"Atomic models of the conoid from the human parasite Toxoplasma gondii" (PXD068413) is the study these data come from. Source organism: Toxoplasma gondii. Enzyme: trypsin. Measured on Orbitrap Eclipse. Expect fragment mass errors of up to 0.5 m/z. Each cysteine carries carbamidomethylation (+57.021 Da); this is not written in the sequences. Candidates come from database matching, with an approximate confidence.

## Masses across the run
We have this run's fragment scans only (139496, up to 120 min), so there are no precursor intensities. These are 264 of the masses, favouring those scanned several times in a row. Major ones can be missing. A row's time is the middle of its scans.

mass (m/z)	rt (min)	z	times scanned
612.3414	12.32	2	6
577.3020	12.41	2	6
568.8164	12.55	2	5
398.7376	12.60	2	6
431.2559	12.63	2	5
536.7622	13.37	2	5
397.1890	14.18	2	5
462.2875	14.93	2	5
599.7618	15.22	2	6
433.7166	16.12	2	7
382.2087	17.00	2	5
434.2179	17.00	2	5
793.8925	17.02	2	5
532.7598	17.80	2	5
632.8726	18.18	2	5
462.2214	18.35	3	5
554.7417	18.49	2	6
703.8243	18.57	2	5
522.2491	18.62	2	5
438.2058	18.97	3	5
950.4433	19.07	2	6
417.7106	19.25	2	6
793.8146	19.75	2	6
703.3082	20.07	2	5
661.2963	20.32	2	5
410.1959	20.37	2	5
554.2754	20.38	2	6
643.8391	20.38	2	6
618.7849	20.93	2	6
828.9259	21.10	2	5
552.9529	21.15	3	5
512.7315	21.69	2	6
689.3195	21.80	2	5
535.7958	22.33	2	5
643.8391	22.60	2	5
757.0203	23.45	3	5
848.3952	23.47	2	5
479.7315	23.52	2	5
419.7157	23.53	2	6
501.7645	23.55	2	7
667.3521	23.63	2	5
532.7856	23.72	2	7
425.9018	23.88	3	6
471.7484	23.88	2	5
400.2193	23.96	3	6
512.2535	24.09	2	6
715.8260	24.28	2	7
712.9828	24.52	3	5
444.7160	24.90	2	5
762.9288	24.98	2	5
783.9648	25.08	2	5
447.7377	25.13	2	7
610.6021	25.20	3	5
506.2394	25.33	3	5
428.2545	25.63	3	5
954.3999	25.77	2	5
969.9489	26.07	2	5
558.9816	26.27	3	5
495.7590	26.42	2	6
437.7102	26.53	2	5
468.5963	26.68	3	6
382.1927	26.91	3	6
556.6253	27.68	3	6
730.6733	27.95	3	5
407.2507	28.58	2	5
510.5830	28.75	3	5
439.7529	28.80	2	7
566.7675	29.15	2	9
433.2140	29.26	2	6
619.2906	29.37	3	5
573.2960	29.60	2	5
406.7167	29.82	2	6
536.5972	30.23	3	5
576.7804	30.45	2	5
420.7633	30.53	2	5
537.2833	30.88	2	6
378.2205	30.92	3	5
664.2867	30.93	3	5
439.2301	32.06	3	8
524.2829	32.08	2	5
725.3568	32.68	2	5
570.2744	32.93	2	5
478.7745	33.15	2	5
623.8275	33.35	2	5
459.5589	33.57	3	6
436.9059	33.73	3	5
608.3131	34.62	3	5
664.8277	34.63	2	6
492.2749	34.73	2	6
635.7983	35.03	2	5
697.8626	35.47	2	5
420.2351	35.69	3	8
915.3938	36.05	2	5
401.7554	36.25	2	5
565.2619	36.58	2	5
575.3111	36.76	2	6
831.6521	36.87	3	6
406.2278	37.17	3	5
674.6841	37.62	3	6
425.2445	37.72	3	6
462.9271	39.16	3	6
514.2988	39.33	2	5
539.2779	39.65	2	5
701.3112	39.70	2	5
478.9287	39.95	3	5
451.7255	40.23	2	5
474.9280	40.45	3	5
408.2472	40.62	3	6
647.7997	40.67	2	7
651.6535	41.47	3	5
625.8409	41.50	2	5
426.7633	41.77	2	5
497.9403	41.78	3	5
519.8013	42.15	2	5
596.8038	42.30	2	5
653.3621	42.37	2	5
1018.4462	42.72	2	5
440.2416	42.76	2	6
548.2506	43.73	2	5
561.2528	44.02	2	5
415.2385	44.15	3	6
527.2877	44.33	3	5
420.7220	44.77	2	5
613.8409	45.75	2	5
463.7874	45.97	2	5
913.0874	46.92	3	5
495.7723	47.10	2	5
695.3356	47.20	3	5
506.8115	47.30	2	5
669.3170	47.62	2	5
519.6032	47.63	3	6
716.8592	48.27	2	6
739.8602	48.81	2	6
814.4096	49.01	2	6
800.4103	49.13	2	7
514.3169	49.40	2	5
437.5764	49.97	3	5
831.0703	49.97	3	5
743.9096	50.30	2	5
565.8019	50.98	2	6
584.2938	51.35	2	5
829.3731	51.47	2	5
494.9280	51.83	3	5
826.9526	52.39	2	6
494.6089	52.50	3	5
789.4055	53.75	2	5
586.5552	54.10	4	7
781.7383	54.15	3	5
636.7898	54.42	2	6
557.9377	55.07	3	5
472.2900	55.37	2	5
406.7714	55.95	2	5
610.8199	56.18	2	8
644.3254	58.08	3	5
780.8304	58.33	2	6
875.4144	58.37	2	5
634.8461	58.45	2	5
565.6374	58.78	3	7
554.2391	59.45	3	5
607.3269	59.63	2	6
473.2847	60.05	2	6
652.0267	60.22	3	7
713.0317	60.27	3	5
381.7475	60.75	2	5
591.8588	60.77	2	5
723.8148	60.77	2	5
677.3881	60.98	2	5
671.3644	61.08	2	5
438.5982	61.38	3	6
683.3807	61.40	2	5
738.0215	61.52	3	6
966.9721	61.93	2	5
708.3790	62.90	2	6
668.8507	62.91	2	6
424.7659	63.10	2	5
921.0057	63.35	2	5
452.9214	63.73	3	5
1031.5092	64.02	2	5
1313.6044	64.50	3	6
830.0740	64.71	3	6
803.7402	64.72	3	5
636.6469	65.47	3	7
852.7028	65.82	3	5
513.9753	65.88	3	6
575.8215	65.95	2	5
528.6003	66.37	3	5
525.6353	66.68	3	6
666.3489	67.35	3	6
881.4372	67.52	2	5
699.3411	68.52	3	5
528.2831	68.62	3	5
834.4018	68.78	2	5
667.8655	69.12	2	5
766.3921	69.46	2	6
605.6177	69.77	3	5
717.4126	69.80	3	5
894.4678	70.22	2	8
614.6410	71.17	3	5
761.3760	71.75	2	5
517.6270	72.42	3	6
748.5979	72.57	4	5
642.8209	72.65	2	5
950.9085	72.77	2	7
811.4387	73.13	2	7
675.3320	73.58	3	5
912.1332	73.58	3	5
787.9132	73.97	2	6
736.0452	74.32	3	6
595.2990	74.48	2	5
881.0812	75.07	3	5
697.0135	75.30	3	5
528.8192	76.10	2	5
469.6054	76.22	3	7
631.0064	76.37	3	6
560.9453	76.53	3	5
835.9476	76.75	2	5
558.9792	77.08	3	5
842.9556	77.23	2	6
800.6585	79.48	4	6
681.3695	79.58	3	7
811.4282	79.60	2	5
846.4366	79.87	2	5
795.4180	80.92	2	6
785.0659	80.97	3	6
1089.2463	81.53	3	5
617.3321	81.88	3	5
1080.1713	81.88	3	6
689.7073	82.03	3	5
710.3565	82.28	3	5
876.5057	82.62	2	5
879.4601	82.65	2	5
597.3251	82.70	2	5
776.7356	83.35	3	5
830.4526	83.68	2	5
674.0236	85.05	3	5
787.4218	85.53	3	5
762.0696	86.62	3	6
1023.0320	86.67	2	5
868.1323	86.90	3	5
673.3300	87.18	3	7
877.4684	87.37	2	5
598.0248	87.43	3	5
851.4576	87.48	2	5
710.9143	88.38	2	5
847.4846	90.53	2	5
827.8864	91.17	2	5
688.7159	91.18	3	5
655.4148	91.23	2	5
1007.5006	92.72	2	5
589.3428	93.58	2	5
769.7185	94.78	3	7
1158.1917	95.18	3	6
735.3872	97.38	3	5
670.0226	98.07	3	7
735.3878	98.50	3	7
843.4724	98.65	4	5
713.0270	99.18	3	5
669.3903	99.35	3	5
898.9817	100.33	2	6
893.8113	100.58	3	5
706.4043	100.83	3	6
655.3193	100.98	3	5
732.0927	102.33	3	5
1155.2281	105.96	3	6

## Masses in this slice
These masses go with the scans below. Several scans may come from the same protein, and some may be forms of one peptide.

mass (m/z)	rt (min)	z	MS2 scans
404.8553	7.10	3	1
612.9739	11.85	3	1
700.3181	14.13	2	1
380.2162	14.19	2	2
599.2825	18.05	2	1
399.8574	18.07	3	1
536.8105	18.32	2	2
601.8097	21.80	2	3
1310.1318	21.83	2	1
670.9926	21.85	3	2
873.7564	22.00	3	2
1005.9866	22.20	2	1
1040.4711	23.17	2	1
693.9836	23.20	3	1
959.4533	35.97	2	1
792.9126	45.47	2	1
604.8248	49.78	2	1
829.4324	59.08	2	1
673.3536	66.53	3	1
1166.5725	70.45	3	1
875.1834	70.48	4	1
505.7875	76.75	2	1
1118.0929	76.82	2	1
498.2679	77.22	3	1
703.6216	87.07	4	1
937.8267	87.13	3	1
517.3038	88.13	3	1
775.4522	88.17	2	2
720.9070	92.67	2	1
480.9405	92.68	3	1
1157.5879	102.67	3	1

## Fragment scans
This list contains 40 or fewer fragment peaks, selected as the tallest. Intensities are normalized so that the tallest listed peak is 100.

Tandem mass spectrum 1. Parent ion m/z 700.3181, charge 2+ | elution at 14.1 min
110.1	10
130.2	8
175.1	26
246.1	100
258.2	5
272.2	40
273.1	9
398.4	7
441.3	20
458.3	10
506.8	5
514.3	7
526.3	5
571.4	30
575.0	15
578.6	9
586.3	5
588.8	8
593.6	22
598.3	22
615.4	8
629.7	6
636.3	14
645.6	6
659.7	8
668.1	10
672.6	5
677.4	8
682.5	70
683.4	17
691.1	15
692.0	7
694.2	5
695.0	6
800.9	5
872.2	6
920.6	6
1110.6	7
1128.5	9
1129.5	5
Fragment assignments: 175.1 -> y_1+ | 272.2 -> y_2+ | 615.4 -> b_5+ | 1128.5 -> b_10+ | 571.4 -> y_5-H2O+ | 694.2 -> b_6-H2O+ | 1110.6 -> b_10-H2O+ | 1129.5 -> b_10+ 13C
Possible sequences: {"HSTCEPVTTDPR": "75%"}

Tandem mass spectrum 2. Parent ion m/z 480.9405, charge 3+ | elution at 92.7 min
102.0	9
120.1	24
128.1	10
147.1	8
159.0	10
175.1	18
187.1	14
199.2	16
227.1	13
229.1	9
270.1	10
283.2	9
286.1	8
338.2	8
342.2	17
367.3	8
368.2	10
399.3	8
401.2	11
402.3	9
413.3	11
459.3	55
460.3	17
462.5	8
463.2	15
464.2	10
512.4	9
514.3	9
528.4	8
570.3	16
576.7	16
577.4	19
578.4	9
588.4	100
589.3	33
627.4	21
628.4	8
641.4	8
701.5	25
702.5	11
Fragment assignments: 175.1 -> y_1+ | 402.3 -> y_3+ | 459.3 -> y_4+ | 588.4 -> y_5+ | 701.5 -> y_6+ | 227.1 -> b_2+ | 342.2 -> b_3+ | 413.3 -> b_4+ | 512.4 -> b_5+ | 627.4 -> b_6+ | 577.4 -> b_11++ | 570.3 -> y_5-H2O+ | 199.2 -> a_2+ | 460.3 -> y_4+ 13C | 589.3 -> y_5+ 13C | 628.4 -> b_6+ 13C | 702.5 -> y_6+ 13C
Possible sequences: {"LLDAVDLLEGNIR": "99%"}

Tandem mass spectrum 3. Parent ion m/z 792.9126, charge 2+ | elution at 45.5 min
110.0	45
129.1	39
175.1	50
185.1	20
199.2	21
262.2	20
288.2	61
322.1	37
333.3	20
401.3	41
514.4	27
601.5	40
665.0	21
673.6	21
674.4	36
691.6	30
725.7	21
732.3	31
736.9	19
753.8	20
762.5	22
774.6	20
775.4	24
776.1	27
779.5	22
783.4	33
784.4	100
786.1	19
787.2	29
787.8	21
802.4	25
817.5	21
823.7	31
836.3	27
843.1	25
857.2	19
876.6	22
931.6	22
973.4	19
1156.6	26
Fragment assignments: none
Possible sequences: no peptide assigned

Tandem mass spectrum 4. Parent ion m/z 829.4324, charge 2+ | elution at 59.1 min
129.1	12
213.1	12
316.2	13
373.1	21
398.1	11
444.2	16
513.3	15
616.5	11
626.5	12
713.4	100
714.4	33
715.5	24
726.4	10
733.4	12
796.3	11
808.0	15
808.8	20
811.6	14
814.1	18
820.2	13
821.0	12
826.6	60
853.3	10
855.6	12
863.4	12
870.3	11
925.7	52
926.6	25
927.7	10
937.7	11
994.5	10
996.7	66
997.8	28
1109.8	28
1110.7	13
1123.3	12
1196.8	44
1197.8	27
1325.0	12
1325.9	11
Fragment assignments: 616.5 -> y_6+ | 713.4 -> y_7+ | 826.6 -> y_8+ | 925.7 -> y_9+ | 996.7 -> y_10+ | 1109.8 -> y_11+ | 1196.8 -> y_12+ | 1325.0 -> y_14+ | 733.4 -> b_8+ | 316.2 -> b_3-H2O+ | 373.1 -> b_4-H2O+ | 444.2 -> b_5-H2O+ | 714.4 -> y_7+ 13C | 926.6 -> y_9+ 13C | 997.8 -> y_10+ 13C | 1110.7 -> y_11+ 13C | 1197.8 -> y_12+ 13C | 1325.9 -> y_14+ 13C
Possible sequences: {"EGM(+15.99)GASLAVLPAATTPR": "99%"}

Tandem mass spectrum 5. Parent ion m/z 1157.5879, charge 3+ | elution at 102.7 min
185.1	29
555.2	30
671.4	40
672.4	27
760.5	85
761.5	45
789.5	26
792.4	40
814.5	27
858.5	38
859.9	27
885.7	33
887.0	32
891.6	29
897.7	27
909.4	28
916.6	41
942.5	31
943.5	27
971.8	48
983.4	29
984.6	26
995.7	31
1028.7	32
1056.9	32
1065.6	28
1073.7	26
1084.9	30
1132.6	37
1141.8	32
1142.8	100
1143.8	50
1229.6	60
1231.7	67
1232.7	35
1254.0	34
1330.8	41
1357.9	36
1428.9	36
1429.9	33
Fragment assignments: 760.5 -> y_8+ | 916.6 -> y_10+ | 1142.8 -> y_12+ | 1357.9 -> y_14+ | 1428.9 -> y_15+ | 858.5 -> b_8+ | 1028.7 -> b_10+ | 1141.8 -> b_11+ | 983.4 -> y_20-H2O++ | 761.5 -> y_8+ 13C | 1143.8 -> y_12+ 13C | 1429.9 -> y_15+ 13C
Possible sequences: {"MTPQEAEALGIPYSTVLQIAQSPEGVPVSGSASR": "90%"}

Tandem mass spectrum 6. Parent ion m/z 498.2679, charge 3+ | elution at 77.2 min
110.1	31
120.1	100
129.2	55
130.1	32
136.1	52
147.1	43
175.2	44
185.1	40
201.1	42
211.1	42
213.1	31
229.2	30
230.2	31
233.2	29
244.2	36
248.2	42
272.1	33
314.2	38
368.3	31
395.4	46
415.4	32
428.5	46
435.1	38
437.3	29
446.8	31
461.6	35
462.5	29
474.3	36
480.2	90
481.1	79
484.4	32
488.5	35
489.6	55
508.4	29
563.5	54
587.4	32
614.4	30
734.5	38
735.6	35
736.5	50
Fragment assignments: 147.1 -> y_1+ | 248.2 -> y_2+ | 395.4 -> y_3+ | 508.4 -> y_4+ | 736.5 -> y_6+ | 230.2 -> b_2+ | 129.2 -> y_1-H2O+ | 614.4 -> b_11-H2O++ | 120.1 -> immonium F
Possible sequences: {"QTTPTDIDLIFTK": "99%"}

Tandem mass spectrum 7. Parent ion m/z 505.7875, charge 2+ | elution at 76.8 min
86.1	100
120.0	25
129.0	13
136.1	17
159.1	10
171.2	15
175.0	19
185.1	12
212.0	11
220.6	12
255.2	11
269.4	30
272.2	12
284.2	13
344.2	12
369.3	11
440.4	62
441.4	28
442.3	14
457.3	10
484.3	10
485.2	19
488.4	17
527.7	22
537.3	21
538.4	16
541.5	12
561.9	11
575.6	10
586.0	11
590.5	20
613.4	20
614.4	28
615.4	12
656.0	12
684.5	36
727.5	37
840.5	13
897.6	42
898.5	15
Fragment assignments: 175.0 -> y_1+ | 485.2 -> y_3+ | 614.4 -> y_4+ | 727.5 -> y_5+ | 840.5 -> y_6+ | 897.6 -> y_7+ | 171.2 -> b_2+ | 284.2 -> b_3+ | 440.4 -> y_7-H2O++ | 120.0 -> immonium F | 136.1 -> immonium Y | 615.4 -> y_4+ 13C | 898.5 -> y_7+ 13C
Possible sequences: {"IGLLEFYR": "99%"}

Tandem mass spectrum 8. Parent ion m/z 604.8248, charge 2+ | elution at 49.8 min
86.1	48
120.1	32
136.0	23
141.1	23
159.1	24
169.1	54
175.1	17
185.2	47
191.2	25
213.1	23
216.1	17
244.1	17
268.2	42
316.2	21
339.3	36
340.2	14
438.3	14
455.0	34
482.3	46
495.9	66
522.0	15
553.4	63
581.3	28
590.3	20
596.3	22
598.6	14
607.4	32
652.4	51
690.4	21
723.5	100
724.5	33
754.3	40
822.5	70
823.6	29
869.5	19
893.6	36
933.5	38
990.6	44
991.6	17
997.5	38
Fragment assignments: 175.1 -> y_1+ | 482.3 -> y_4+ | 553.4 -> y_5+ | 652.4 -> y_6+ | 723.5 -> y_7+ | 822.5 -> y_8+ | 893.6 -> y_9+ | 990.6 -> y_10+ | 495.9 -> y_10++ | 316.2 -> b_3+ | 244.1 -> y_2-H2O+ | 438.3 -> y_9-H2O++ | 191.2 -> a_2+ | 136.0 -> immonium Y | 724.5 -> y_7+ 13C | 823.6 -> y_8+ 13C | 991.6 -> y_10+ 13C
Possible sequences: {"FAPAVAVAGYSR": "99%"}

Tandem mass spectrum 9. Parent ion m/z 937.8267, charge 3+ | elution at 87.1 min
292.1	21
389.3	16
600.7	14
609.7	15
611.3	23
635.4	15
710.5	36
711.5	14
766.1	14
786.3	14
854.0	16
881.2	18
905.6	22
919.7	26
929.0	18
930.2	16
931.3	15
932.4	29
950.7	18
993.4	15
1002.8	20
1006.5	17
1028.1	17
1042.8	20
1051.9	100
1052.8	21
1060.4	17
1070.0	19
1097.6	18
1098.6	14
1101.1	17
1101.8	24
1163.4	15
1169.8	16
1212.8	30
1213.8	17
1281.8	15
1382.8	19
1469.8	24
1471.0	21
Fragment assignments: 1281.8 -> y_11+ | 1051.9 -> y_19++ | 1101.1 -> y_20++ | 1169.8 -> y_21++ | 611.3 -> b_6+ | 710.5 -> b_7+ | 609.7 -> b_12++ | 766.1 -> b_15++ | 1070.0 -> b_20++ | 950.7 -> y_17-H2O++ | 711.5 -> b_7+ 13C
Possible sequences: {"GSVTEHVPSPLILSILENHNGDDIVR": "90%"}

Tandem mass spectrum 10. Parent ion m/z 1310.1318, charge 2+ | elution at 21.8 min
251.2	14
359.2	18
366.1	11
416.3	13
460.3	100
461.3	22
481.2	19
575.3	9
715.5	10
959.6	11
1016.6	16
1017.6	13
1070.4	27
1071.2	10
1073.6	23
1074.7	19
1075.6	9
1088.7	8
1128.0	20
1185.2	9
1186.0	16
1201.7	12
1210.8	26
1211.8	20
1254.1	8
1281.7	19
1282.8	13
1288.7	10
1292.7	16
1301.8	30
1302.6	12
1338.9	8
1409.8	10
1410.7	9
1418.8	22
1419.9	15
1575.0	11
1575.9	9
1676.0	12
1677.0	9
Fragment assignments: 359.2 -> y_3+ | 460.3 -> y_4+ | 575.3 -> y_5+ | 959.6 -> y_9+ | 1016.6 -> y_10+ | 1073.6 -> y_11+ | 1210.8 -> y_12+ | 1281.7 -> y_13+ | 1418.8 -> y_14+ | 1575.0 -> y_16+ | 1676.0 -> y_17+ | 1070.4 -> y_21++ | 1128.0 -> y_22++ | 1185.2 -> y_23++ | 1254.1 -> y_24++ | 251.2 -> b_2+ | 366.1 -> b_3+ | 481.2 -> b_4+ | 1201.7 -> b_11+ | 1338.9 -> b_12+ | 1409.8 -> b_13+ | 461.3 -> y_4+ 13C | 1074.7 -> y_11+ 13C | 1211.8 -> y_12+ 13C | 1282.8 -> y_13+ 13C | 1410.7 -> b_13+ 13C | 1419.9 -> y_14+ 13C | 1575.9 -> y_16+ 13C | 1677.0 -> y_17+ 13C
Possible sequences: {"LHDDKSTFTGVHAHGGPSTVDTPSR": "99%"}

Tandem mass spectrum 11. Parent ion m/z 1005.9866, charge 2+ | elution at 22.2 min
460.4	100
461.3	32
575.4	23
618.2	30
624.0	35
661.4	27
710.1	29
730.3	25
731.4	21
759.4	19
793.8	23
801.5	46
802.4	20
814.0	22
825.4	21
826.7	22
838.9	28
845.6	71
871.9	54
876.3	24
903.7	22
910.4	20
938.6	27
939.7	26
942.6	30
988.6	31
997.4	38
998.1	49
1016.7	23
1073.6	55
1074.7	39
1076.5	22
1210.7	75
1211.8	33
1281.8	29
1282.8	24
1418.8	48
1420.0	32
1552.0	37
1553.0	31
Relative to scan 10, the neutral mass is about 608.29 Da lighter. Recurring here: scan 10's y_4+, y_10+, y_11+, y_12+, y_13+ and y_14+. Shifted by that mass: that scan's b_12+ to 730.3 (b_7+ here), b_13+ to 801.5 (b_8+ here).
Fragment assignments: 460.4 -> y_4+ | 1016.7 -> y_10+ | 1073.6 -> y_11+ | 1210.7 -> y_12+ | 1281.8 -> y_13+ | 1418.8 -> y_14+ | 759.4 -> y_15++ | 838.9 -> y_17++ | 730.3 -> b_7+ | 801.5 -> b_8+ | 938.6 -> b_9+ | 1552.0 -> b_16+ | 942.6 -> y_9-NH3+ | 575.4 -> y_5+ or b_6-H2O+ | 710.1 -> y_14++ or b_15-H2O++ | 997.4 -> p-H2O++ | 461.3 -> y_4+ 13C | 802.4 -> b_8+ 13C | 1074.7 -> y_11+ 13C | 1211.8 -> y_12+ 13C | 1282.8 -> y_13+ 13C | 1420.0 -> y_14+ 13C | 1553.0 -> b_16+ 13C
Possible sequences: {"STFTGVHAHGGPSTVDTPSR": "99%"}

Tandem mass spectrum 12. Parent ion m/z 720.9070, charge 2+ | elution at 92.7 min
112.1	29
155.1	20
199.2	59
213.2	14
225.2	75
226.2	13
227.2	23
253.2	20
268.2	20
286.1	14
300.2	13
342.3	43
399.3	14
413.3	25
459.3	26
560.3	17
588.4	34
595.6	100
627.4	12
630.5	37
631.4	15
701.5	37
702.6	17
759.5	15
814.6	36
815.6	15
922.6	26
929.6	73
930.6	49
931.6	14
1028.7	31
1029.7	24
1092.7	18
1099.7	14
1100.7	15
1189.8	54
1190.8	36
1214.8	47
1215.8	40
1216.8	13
Same neutral mass as scan 2, in a different charge state and at about the same time. The peaks in common include that scan's b_2+, b_3+, b_4+, b_6+, y_4+, y_5+ and y_6+.
Fragment assignments: 459.3 -> y_4+ | 588.4 -> y_5+ | 701.5 -> y_6+ | 814.6 -> y_7+ | 929.6 -> y_8+ | 1028.7 -> y_9+ | 1099.7 -> y_10+ | 1214.8 -> y_11+ | 227.2 -> b_2+ | 342.3 -> b_3+ | 413.3 -> b_4+ | 627.4 -> b_6+ | 199.2 -> a_2+ | 702.6 -> y_6+ 13C | 815.6 -> y_7+ 13C | 930.6 -> y_8+ 13C | 1029.7 -> y_9+ 13C | 1215.8 -> y_11+ 13C
Possible sequences: {"LLDAVDLLEGNIR": "99%"}

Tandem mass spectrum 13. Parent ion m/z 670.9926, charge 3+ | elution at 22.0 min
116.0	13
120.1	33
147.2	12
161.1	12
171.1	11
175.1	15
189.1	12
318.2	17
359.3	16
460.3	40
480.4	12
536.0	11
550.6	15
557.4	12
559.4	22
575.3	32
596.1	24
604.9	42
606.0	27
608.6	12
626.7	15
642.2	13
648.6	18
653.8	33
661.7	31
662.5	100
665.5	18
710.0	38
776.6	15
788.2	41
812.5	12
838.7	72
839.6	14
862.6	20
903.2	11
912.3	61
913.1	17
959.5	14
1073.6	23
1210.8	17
The same neutral mass as scan 11, in a different charge state and at about the same time. Shared peaks include scan 11's y_4+, y_11+, y_12+ and y_17++.
Fragment assignments: 175.1 -> y_1+ | 359.3 -> y_3+ | 460.3 -> y_4+ | 575.3 -> y_5+ | 862.6 -> y_8+ | 959.5 -> y_9+ | 480.4 -> y_9++ | 1073.6 -> y_11+ | 1210.8 -> y_12+ | 710.0 -> y_14++ | 788.2 -> y_16++ | 838.7 -> y_17++ | 912.3 -> y_18++ | 608.6 -> y_18+++ | 642.2 -> y_19+++ | 189.1 -> b_2+ | 776.6 -> b_16++ | 557.4 -> y_5-H2O+ | 903.2 -> y_18-H2O++ | 171.1 -> b_2-H2O+ | 318.2 -> b_3-H2O+ | 161.1 -> a_2+ | 120.1 -> immonium F
Possible sequences: {"STFTGVHAHGGPSTVDTPSR": "99%"}

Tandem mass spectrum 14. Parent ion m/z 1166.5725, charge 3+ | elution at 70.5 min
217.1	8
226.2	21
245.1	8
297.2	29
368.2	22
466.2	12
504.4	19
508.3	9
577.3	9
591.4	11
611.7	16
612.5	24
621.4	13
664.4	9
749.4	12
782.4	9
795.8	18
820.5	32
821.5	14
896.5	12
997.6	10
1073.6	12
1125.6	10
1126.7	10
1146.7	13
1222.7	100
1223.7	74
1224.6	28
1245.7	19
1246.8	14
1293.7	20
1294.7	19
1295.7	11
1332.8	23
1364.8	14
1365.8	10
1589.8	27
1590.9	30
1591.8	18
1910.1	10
Fragment assignments: 782.4 -> y_8+ | 896.5 -> y_9+ | 997.6 -> y_10+ | 1125.6 -> y_12+ | 1222.7 -> y_13+ | 1293.7 -> y_14+ | 1364.8 -> y_15+ | 1589.8 -> y_17+ | 508.3 -> b_5+ | 621.4 -> b_6+ | 749.4 -> b_8+ | 820.5 -> b_9+ | 1146.7 -> b_12+ | 1245.7 -> b_13+ | 1332.8 -> b_14+ | 504.4 -> y_5-NH3+ | 591.4 -> y_6-NH3+ | 821.5 -> b_9+ 13C | 1223.7 -> y_13+ 13C | 1246.8 -> b_13+ 13C | 1294.7 -> y_14+ 13C | 1365.8 -> y_15+ 13C | 1590.9 -> y_17+ 13C
Possible sequences: {"AAEVHLGAAPTQVSPFFGQPQAAPGATNSSSTSSAR": "90%"}

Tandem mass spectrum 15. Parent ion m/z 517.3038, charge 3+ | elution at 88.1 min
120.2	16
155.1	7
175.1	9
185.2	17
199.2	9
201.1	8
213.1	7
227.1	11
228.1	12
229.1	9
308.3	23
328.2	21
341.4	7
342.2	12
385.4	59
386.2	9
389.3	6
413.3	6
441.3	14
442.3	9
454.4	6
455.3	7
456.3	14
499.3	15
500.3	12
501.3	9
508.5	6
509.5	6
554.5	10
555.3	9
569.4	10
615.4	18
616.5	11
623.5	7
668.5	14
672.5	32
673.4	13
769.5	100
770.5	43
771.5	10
Fragment assignments: 175.1 -> y_1+ | 389.3 -> y_3+ | 615.4 -> y_5+ | 308.3 -> y_5++ | 672.5 -> y_6+ | 769.5 -> y_7+ | 385.4 -> y_7++ | 213.1 -> b_2+ | 328.2 -> b_3+ | 441.3 -> b_4+ | 554.5 -> b_5+ | 668.5 -> b_6+ | 185.2 -> a_2+ | 413.3 -> a_4+ | 673.4 -> y_6+ 13C | 770.5 -> y_7+ 13C
Possible sequences: {"LVDLLNIPGPEITR": "99%"}

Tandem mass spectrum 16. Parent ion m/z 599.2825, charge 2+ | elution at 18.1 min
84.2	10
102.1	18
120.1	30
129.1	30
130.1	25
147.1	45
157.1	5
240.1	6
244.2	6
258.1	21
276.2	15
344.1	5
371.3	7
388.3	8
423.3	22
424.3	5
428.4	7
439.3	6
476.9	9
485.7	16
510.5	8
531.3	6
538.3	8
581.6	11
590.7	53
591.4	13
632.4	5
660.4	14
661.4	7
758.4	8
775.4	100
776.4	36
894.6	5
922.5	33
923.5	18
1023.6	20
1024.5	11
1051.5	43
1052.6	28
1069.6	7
Fragment assignments: 147.1 -> y_1+ | 276.2 -> y_2+ | 423.3 -> y_3+ | 538.3 -> y_4+ | 371.3 -> b_3+ | 531.3 -> b_4+ | 660.4 -> b_5+ | 775.4 -> b_6+ | 388.3 -> b_6++ | 922.5 -> b_7+ | 1051.5 -> b_8+ | 258.1 -> y_2-H2O+ | 758.4 -> b_6-NH3+ | 632.4 -> a_5+ | 894.6 -> a_7+ | 129.1 -> y_1-H2O+ or a_1+ | 1023.6 -> y_8-H2O+ or a_8+ | 590.7 -> p-H2O++ | 120.1 -> immonium F | 424.3 -> y_3+ 13C | 661.4 -> b_5+ 13C | 776.4 -> b_6+ 13C | 923.5 -> b_7+ 13C | 1052.6 -> b_8+ 13C
Possible sequences: {"RLTCEDFEK": "99%"}

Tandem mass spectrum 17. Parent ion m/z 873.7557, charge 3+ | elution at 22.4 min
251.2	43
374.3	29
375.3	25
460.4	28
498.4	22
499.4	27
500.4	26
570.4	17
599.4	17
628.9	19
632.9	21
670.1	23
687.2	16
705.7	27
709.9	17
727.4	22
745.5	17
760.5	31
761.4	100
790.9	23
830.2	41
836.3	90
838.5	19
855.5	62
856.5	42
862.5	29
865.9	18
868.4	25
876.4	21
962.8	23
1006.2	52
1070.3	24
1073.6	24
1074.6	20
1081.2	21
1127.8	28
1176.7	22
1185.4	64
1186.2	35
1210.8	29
Same neutral mass as scan 10, in a different charge state. The peaks in common include that scan's b_2+, y_4+, y_11+, y_21++, y_22++ and y_23++.
Fragment assignments: 460.4 -> y_4+ | 862.5 -> y_8+ | 1073.6 -> y_11+ | 709.9 -> y_14++ | 838.5 -> y_17++ | 962.8 -> y_19++ | 1006.2 -> y_20++ | 1070.3 -> y_21++ | 1127.8 -> y_22++ | 1185.4 -> y_23++ | 836.3 -> y_24+++ | 251.2 -> b_2+ | 670.1 -> b_12++ | 705.7 -> b_13++ | 1074.6 -> y_11+ 13C
Possible sequences: {"LHDDKSTFTGVHAHGGPSTVDTPSR": "99%"}

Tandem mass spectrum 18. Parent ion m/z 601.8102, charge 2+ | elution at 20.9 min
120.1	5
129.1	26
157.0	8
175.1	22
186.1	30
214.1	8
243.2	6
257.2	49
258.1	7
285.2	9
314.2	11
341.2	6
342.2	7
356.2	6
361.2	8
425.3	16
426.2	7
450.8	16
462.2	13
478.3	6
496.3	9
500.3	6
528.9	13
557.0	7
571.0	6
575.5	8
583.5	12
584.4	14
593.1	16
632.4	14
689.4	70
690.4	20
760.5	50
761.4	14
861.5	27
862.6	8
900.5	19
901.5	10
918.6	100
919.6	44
Fragment assignments: 175.1 -> y_1+ | 361.2 -> y_3+ | 462.2 -> y_4+ | 575.5 -> y_5+ | 632.4 -> y_6+ | 689.4 -> y_7+ | 760.5 -> y_8+ | 861.5 -> y_9+ | 918.6 -> y_10+ | 129.1 -> b_2+ | 186.1 -> b_3+ | 285.2 -> b_4+ | 342.2 -> b_5+ | 157.0 -> y_1-H2O+ | 900.5 -> y_10-H2O+ | 450.8 -> y_10-H2O++ | 500.3 -> y_11-H2O++ | 528.9 -> y_12-H2O++ | 425.3 -> b_6-H2O+ | 496.3 -> b_7-H2O+ | 257.2 -> a_4+ | 314.2 -> a_5+ | 593.1 -> p-H2O++ | 690.4 -> y_7+ 13C | 761.4 -> y_8+ 13C | 862.6 -> y_9+ 13C | 919.6 -> y_10+ 13C
Possible sequences: {"AGGVGTAGGLTGER": "99%"}

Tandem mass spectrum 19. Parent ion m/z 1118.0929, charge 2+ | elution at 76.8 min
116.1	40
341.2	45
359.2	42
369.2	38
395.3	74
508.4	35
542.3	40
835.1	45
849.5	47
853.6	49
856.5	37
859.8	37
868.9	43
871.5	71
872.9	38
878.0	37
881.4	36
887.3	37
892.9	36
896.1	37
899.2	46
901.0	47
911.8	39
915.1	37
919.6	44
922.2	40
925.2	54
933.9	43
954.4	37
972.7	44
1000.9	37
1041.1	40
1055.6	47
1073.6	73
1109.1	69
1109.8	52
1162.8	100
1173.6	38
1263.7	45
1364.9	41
Relative to scan 6, this peptide measures about 742.39 Da heavier. The peaks in common include that scan's y_3+ and y_4+. Moved by the same mass: that scan's b_2+ to 972.7 (b_9+ here).
Fragment assignments: 395.3 -> y_3+ | 508.4 -> y_4+ | 849.5 -> y_7+ | 1162.8 -> y_10+ | 1263.7 -> y_11+ | 1364.9 -> y_12+ | 868.9 -> y_15++ | 925.2 -> y_16++ | 871.5 -> b_8+ | 972.7 -> b_9+ | 1073.6 -> b_10+ | 369.2 -> b_4-H2O+ | 1055.6 -> b_10-H2O+ | 1109.1 -> p-H2O++
Possible sequences: {"ETGVIDKQTTPTDIDLIFTK": "90%"}

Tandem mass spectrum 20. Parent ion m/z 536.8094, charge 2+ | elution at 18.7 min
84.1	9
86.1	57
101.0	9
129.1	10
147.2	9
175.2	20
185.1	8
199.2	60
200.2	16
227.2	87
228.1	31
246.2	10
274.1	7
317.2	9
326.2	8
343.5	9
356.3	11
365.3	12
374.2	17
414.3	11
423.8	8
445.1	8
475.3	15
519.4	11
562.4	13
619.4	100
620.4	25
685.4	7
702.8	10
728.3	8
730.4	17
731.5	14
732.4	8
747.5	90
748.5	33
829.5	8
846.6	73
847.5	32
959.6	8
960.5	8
Fragment assignments: 175.2 -> y_1+ | 246.2 -> y_2+ | 317.2 -> y_3+ | 475.3 -> y_5+ | 562.4 -> y_6+ | 619.4 -> y_7+ | 747.5 -> y_8+ | 374.2 -> y_8++ | 846.6 -> y_9+ | 423.8 -> y_9++ | 959.6 -> y_10+ | 227.2 -> b_2+ | 326.2 -> b_3+ | 685.4 -> b_7+ | 730.4 -> y_8-NH3+ | 365.3 -> y_8-H2O++ | 829.5 -> y_9-NH3+ | 199.2 -> a_2+ | 620.4 -> y_7+ 13C | 748.5 -> y_8+ 13C | 847.5 -> y_9+ 13C
Possible sequences: {"ILVQGSSAAAR": "99%"}

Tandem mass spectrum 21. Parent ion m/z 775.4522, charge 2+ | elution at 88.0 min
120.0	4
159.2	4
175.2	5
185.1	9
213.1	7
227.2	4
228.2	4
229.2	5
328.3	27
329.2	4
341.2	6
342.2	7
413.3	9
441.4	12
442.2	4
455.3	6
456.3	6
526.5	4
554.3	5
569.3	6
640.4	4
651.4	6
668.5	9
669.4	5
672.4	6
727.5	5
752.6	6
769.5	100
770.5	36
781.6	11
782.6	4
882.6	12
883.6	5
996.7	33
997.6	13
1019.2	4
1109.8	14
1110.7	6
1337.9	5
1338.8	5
The same neutral mass as scan 15, in a different charge state and at about the same time. The peaks in common include scan 15's b_2+, b_3+, b_4+, b_5+, b_6+, y_1+, y_6+ and y_7+.
Fragment assignments: 175.2 -> y_1+ | 672.4 -> y_6+ | 769.5 -> y_7+ | 882.6 -> y_8+ | 996.7 -> y_9+ | 1109.8 -> y_10+ | 1337.9 -> y_12+ | 213.1 -> b_2+ | 328.3 -> b_3+ | 441.4 -> b_4+ | 554.3 -> b_5+ | 668.5 -> b_6+ | 781.6 -> b_7+ | 752.6 -> y_7-NH3+ | 651.4 -> b_6-NH3+ | 185.1 -> a_2+ | 413.3 -> a_4+ | 526.5 -> a_5+ | 640.4 -> a_6+ | 442.2 -> b_4+ 13C | 770.5 -> y_7+ 13C | 782.6 -> b_7+ 13C | 883.6 -> y_8+ 13C | 997.6 -> y_9+ 13C | 1110.7 -> y_10+ 13C | 1338.8 -> y_12+ 13C
Possible sequences: {"LVDLLNIPGPEITR": "99%"}

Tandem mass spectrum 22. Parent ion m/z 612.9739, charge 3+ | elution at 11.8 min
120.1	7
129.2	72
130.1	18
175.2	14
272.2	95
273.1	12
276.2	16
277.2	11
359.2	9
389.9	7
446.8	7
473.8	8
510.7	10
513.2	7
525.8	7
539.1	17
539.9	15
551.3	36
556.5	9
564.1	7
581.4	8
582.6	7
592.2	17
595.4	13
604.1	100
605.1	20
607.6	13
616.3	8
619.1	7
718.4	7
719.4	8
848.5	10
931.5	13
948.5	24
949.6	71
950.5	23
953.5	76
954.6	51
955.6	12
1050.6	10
Fragment assignments: 175.2 -> y_1+ | 276.2 -> y_2+ | 389.9 -> b_8++ | 446.8 -> b_9++ | 1050.6 -> b_11+ | 525.8 -> b_11++
Possible sequences: {"TRAPAGSHNTGGGAPAASTR": "90%"}

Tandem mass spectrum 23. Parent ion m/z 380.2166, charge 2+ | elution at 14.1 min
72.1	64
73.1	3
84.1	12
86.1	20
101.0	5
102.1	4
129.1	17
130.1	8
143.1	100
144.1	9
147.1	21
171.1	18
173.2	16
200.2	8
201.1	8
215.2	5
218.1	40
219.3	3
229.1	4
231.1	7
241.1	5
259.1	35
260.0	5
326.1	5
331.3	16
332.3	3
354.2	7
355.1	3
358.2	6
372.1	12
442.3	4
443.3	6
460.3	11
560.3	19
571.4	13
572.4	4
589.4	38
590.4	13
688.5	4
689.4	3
Fragment assignments: 147.1 -> y_1+ | 218.1 -> y_2+ | 331.3 -> y_3+ | 460.3 -> y_4+ | 589.4 -> y_5+ | 688.5 -> y_6+ | 171.1 -> b_2+ | 129.1 -> y_1-H2O+ | 200.2 -> y_2-H2O+ | 201.1 -> y_2-NH3+ | 442.3 -> y_4-H2O+ | 443.3 -> y_4-NH3+ | 571.4 -> y_5-H2O+ | 143.1 -> a_2+ | 72.1 -> immonium V | 86.1 -> immonium L/I | 572.4 -> y_5-H2O+ 13C | 590.4 -> y_5+ 13C | 689.4 -> y_6+ 13C
Possible sequences: {"AVEEIAK": "98%"}

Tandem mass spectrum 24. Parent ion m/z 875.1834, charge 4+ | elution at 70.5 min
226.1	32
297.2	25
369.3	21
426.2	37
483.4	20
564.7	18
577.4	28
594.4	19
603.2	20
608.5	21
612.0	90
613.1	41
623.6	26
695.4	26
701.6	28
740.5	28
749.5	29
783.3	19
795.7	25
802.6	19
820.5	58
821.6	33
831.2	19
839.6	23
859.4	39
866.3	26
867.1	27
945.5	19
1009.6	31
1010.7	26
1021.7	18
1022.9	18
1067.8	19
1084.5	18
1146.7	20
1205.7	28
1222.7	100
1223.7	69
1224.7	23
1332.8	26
Same neutral mass as scan 14, in a different charge state and at about the same time. Shared peaks include scan 14's b_8+, b_9+, b_12+, b_14+ and y_13+.
Fragment assignments: 608.5 -> y_6+ | 695.4 -> y_7+ | 1222.7 -> y_13+ | 612.0 -> y_13++ | 795.7 -> y_17++ | 859.4 -> y_18++ | 749.5 -> b_8+ | 820.5 -> b_9+ | 1146.7 -> b_12+ | 623.6 -> b_13++ | 1332.8 -> b_14+ | 1067.8 -> b_21++ | 802.6 -> b_9-H2O+ | 821.6 -> b_9+ 13C | 1223.7 -> y_13+ 13C
Possible sequences: {"AAEVHLGAAPTQVSPFFGQPQAAPGATNSSSTSSAR": "90%"}

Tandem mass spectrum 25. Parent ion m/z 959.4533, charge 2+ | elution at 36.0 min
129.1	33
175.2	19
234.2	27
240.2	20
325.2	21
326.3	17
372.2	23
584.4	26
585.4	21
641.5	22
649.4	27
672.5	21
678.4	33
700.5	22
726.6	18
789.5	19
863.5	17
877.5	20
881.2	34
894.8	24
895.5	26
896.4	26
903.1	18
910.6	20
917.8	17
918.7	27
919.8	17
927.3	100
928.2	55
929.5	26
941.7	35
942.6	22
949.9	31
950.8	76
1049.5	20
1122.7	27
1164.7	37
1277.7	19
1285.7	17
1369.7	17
Fragment assignments: 234.2 -> y_2+ | 678.4 -> y_7+ | 877.5 -> y_9+ | 1049.5 -> y_11+ | 1164.7 -> y_12+ | 1277.7 -> y_13+ | 903.1 -> y_18++ | 641.5 -> b_6+ | 129.1 -> y_1-H2O+ | 789.5 -> y_8-NH3+ | 325.2 -> a_4+ | 726.6 -> a_7+ | 950.8 -> p-H2O++
Possible sequences: {"LPAACQIDATAQGSNADSK": "90%"}

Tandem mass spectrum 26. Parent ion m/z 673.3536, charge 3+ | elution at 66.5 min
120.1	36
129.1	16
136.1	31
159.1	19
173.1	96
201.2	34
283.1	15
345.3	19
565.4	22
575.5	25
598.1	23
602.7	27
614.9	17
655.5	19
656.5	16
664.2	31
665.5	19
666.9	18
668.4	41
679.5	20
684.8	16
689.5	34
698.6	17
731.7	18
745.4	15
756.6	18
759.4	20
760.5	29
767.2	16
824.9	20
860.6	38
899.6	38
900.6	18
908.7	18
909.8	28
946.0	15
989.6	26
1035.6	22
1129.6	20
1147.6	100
Fragment assignments: 689.5 -> y_6+ | 345.3 -> y_6++ | 899.6 -> y_8+ | 767.2 -> y_15++ | 909.8 -> y_18++ | 201.2 -> b_2+ | 665.5 -> b_14++ | 575.5 -> y_5-NH3+ | 173.1 -> a_2+ | 120.1 -> immonium F | 900.6 -> y_8+ 13C
Possible sequences: {"EAGLDVSPAHAAPLPQAFAR": "60%"}

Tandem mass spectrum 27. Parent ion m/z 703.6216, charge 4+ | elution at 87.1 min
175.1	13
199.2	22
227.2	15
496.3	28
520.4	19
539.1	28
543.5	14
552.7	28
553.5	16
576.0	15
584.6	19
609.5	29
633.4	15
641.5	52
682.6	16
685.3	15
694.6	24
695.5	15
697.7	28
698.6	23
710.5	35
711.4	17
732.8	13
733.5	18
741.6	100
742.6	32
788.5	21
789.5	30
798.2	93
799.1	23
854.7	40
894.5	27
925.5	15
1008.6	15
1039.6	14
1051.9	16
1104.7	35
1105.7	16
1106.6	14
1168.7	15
Same neutral mass as scan 9, at another charge and at about the same time. Shared peaks include that scan's b_7+, b_12++ and y_19++.
Fragment assignments: 175.1 -> y_1+ | 788.5 -> y_7+ | 925.5 -> y_8+ | 1039.6 -> y_9+ | 520.4 -> y_9++ | 1168.7 -> y_10+ | 641.5 -> y_11++ | 741.6 -> y_13++ | 798.2 -> y_14++ | 854.7 -> y_15++ | 1051.9 -> y_19++ | 710.5 -> b_7+ | 894.5 -> b_9+ | 496.3 -> b_10++ | 1104.7 -> b_11+ | 609.5 -> b_12++ | 732.8 -> b_21+++ or y_13-H2O++ | 711.4 -> b_7+ 13C | 1105.7 -> b_11+ 13C
Possible sequences: {"GSVTEHVPSPLILSILENHNGDDIVR": "99%"}

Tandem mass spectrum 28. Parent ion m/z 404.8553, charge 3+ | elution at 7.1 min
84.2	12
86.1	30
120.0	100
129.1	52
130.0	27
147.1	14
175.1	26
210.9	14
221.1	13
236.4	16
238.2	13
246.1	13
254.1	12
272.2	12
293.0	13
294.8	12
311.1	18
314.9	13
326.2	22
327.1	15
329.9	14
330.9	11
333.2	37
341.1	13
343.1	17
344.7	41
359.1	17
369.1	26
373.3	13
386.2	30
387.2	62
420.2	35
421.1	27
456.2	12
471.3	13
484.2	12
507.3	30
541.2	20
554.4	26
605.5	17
Fragment assignments: none
Possible sequences: unidentified

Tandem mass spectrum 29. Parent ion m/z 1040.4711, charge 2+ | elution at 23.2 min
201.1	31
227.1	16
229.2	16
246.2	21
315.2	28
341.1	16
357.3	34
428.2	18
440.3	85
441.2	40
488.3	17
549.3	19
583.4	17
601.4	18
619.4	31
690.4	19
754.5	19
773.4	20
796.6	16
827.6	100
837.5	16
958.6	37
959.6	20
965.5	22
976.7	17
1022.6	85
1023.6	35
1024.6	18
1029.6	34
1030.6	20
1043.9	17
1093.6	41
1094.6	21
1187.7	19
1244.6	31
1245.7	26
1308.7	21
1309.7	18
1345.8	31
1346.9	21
Fragment assignments: 246.2 -> y_2+ | 619.4 -> y_6+ | 690.4 -> y_7+ | 837.5 -> y_8+ | 965.5 -> y_9+ | 1022.6 -> y_10+ | 1093.6 -> y_11+ | 1308.7 -> y_14+ | 229.2 -> b_2+ | 357.3 -> b_3+ | 428.2 -> b_4+ | 601.4 -> y_6-H2O+ | 754.5 -> b_7-H2O+ | 201.1 -> a_2+ | 1023.6 -> y_10+ 13C | 1094.6 -> y_11+ 13C | 1309.7 -> y_14+ 13C
Possible sequences: {"DLQADQTGSAAGQM(+15.99)AGSQTAR": "99%"}

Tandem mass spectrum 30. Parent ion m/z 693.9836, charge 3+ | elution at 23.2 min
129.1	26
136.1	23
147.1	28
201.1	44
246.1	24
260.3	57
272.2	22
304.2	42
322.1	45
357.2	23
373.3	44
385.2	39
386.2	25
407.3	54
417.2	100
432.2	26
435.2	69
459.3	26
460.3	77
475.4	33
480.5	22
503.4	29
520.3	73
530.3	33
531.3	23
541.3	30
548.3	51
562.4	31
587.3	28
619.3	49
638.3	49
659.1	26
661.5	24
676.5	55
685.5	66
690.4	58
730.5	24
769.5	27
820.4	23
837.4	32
The same neutral mass as scan 29, in a different charge state and at about the same time. Shared peaks include that scan's b_3+, y_2+, y_6+, y_7+ and y_8+.
Fragment assignments: 246.1 -> y_2+ | 475.4 -> y_4+ | 562.4 -> y_5+ | 619.3 -> y_6+ | 690.4 -> y_7+ | 837.4 -> y_8+ | 769.5 -> y_16++ | 357.2 -> b_3+ | 272.2 -> b_5++ | 820.4 -> y_8-NH3+ | 201.1 -> a_2+
Possible sequences: {"DLQADQTGSAAGQM(+15.99)AGSQTAR": "90%"}

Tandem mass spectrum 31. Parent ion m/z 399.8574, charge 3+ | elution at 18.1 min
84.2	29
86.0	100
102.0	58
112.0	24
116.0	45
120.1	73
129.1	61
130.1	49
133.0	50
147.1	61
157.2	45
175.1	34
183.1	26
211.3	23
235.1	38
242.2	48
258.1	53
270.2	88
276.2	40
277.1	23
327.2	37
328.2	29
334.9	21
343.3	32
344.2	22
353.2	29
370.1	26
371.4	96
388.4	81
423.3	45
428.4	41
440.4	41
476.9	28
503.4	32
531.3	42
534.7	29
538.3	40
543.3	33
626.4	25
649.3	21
The same neutral mass as scan 16, in a different charge state and at about the same time. Recurring here: scan 16's b_3+, b_4+, b_6++, y_1+, y_2+, y_3+ and y_4+.
Fragment assignments: 147.1 -> y_1+ | 276.2 -> y_2+ | 423.3 -> y_3+ | 538.3 -> y_4+ | 270.2 -> b_2+ | 371.4 -> b_3+ | 531.3 -> b_4+ | 388.4 -> b_6++ | 649.3 -> y_5-H2O+ | 353.2 -> b_3-H2O+ | 242.2 -> a_2+ | 343.3 -> a_3+ | 129.1 -> a_1+ or y_1-H2O+ | 86.0 -> immonium L/I | 120.1 -> immonium F
Possible sequences: {"RLTCEDFEK": "99%"}

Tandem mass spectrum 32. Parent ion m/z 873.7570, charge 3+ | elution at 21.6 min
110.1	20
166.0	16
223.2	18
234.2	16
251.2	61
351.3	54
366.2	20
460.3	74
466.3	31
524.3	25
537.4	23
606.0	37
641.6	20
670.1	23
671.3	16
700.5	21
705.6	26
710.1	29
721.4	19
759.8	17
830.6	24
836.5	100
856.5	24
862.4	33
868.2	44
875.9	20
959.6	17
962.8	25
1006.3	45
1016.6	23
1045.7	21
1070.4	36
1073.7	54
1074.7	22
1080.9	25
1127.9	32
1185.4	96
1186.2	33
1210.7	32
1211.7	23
Same neutral mass as scan 10, at another charge and at about the same time. The peaks in common include scan 10's y_4+, y_9+, y_10+, y_11+, y_12+, y_21++, y_22++ and y_23++.
Fragment assignments: 460.3 -> y_4+ | 862.4 -> y_8+ | 959.6 -> y_9+ | 1016.6 -> y_10+ | 1073.7 -> y_11+ | 537.4 -> y_11++ | 1210.7 -> y_12+ | 606.0 -> y_12++ | 641.6 -> y_13++ | 710.1 -> y_14++ | 759.8 -> y_15++ | 962.8 -> y_19++ | 1006.3 -> y_20++ | 1070.4 -> y_21++ | 1127.9 -> y_22++ | 1185.4 -> y_23++ | 836.5 -> y_24+++ | 251.2 -> b_2+ | 366.2 -> b_3+ | 1045.7 -> b_9+ | 670.1 -> b_12++ | 705.6 -> b_13++ | 1080.9 -> b_21++ | 223.2 -> a_2+ | 868.2 -> p-H2O+++ | 110.1 -> immonium H | 1074.7 -> y_11+ 13C | 1211.7 -> y_12+ 13C
Possible sequences: {"LHDDKSTFTGVHAHGGPSTVDTPSR": "99%"}

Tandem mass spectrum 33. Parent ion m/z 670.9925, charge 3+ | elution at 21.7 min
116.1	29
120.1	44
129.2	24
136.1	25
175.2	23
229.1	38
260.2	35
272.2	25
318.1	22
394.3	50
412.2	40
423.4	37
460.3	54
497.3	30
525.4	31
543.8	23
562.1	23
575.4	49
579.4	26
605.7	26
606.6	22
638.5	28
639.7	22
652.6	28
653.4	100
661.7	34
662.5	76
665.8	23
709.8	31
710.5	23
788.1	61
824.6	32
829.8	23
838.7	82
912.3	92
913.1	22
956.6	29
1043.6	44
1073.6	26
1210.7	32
Same precursor as scan 13 and at about the same time. Recurring here: that scan's y_4+, y_5+, y_11+, y_12+, y_14++, y_16++, y_17++ and y_18++.
Fragment assignments: 175.2 -> y_1+ | 460.3 -> y_4+ | 575.4 -> y_5+ | 1073.6 -> y_11+ | 1210.7 -> y_12+ | 605.7 -> y_12++ | 709.8 -> y_14++ | 788.1 -> y_16++ | 838.7 -> y_17++ | 912.3 -> y_18++ | 318.1 -> b_3-H2O+ | 829.8 -> y_17-H2O++ or y_17-NH3++ | 120.1 -> immonium F
Possible sequences: {"STFTGVHAHGGPSTVDTPSR": "90%"}

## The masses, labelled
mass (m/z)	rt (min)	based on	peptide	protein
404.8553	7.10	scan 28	not assigned	-
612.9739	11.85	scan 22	TRAPAGSHNTGGGAPAASTR	Uncharacterized protein (A0A125YT41)
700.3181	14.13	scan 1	HSTCEPVTTDPR (uncertain)	Uncharacterized protein (A0A125YT41), if the peptide is right
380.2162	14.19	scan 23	AVEEIAK	P25-alpha family protein (A0A125YYS6)
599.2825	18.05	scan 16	RLTCEDFEK	P25-alpha family protein (A0A125YYS6)
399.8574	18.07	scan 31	RLTCEDFEK	P25-alpha family protein (A0A125YYS6)
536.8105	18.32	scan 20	ILVQGSSAAAR	Uncharacterized protein (A0A125YT41)
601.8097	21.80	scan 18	AGGVGTAGGLTGER	Uncharacterized protein (A0A125YT41)
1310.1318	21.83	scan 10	LHDDKSTFTGVHAHGGPSTVDTPSR	P25-alpha family protein (A0A125YYS6)
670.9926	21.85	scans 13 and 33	STFTGVHAHGGPSTVDTPSR	P25-alpha family protein (A0A125YYS6)
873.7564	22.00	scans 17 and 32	LHDDKSTFTGVHAHGGPSTVDTPSR	P25-alpha family protein (A0A125YYS6)
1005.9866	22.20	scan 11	STFTGVHAHGGPSTVDTPSR	P25-alpha family protein (A0A125YYS6)
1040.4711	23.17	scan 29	DLQADQTGSAAGQM(+15.99)AGSQTAR	Uncharacterized protein (A0A125YT41)
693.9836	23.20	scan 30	DLQADQTGSAAGQM(+15.99)AGSQTAR	Uncharacterized protein (A0A125YT41)
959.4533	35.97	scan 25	LPAACQIDATAQGSNADSK	Uncharacterized protein (A0A125YT41)
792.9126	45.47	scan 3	not assigned	-
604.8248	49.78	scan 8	FAPAVAVAGYSR	Uncharacterized protein (A0A125YT41)
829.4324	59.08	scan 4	EGM(+15.99)GASLAVLPAATTPR	Uncharacterized protein (A0A125YT41)
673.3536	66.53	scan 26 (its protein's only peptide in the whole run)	EAGLDVSPAHAAPLPQAFAR (uncertain)	HEAT repeat-containing protein (S8GPL9), if the peptide is right (rests on one peptide)
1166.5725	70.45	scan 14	AAEVHLGAAPTQVSPFFGQPQAAPGATNSSSTSSAR	Uncharacterized protein (A0A125YT41)
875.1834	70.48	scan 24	AAEVHLGAAPTQVSPFFGQPQAAPGATNSSSTSSAR	Uncharacterized protein (A0A125YT41)
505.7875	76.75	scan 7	IGLLEFYR	RNA-editing substrate-binding complex 6 protein domain-containing protein (S8EYI7)
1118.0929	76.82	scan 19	ETGVIDKQTTPTDIDLIFTK	P25-alpha family protein (A0A125YYS6)
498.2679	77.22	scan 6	QTTPTDIDLIFTK	P25-alpha family protein (A0A125YYS6)
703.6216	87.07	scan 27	GSVTEHVPSPLILSILENHNGDDIVR	Uncharacterized protein (A0A125YT41)
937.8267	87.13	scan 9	GSVTEHVPSPLILSILENHNGDDIVR	Uncharacterized protein (A0A125YT41)
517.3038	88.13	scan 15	LVDLLNIPGPEITR	Uncharacterized protein (A0A125YT41)
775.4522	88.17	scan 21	LVDLLNIPGPEITR	Uncharacterized protein (A0A125YT41)
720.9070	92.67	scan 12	LLDAVDLLEGNIR	Uncharacterized protein (A0A125YT41)
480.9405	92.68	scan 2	LLDAVDLLEGNIR	Uncharacterized protein (A0A125YT41)
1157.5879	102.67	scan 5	MTPQEAEALGIPYSTVLQIAQSPEGVPVSGSASR	Uncharacterized protein (A0A125YT41)

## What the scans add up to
- Scans 2, 4, 5, 8, 9, 12, 14, 15, 18, 20, 21, 22, 24, 25, 27, 29 and 30: 12 peptides of Uncharacterized protein (TGME49_243200, A0A125YT41). These scans cover residues 15-33, 90-103, 239-249, 278-291, 326-364, 408-419, 492-525, 635-655, 765-781, 824-843 and 1059-1094 of its 1258 residues. Scan 1 may belong here too.
- Scans 6, 10, 11, 13, 16, 17, 19, 23, 31, 32 and 33: 6 peptides of P25-alpha family protein (TGME49_229930, A0A125YYS6). These scans cover residues 28-47, 55-70 and 101-125 of its 163 residues.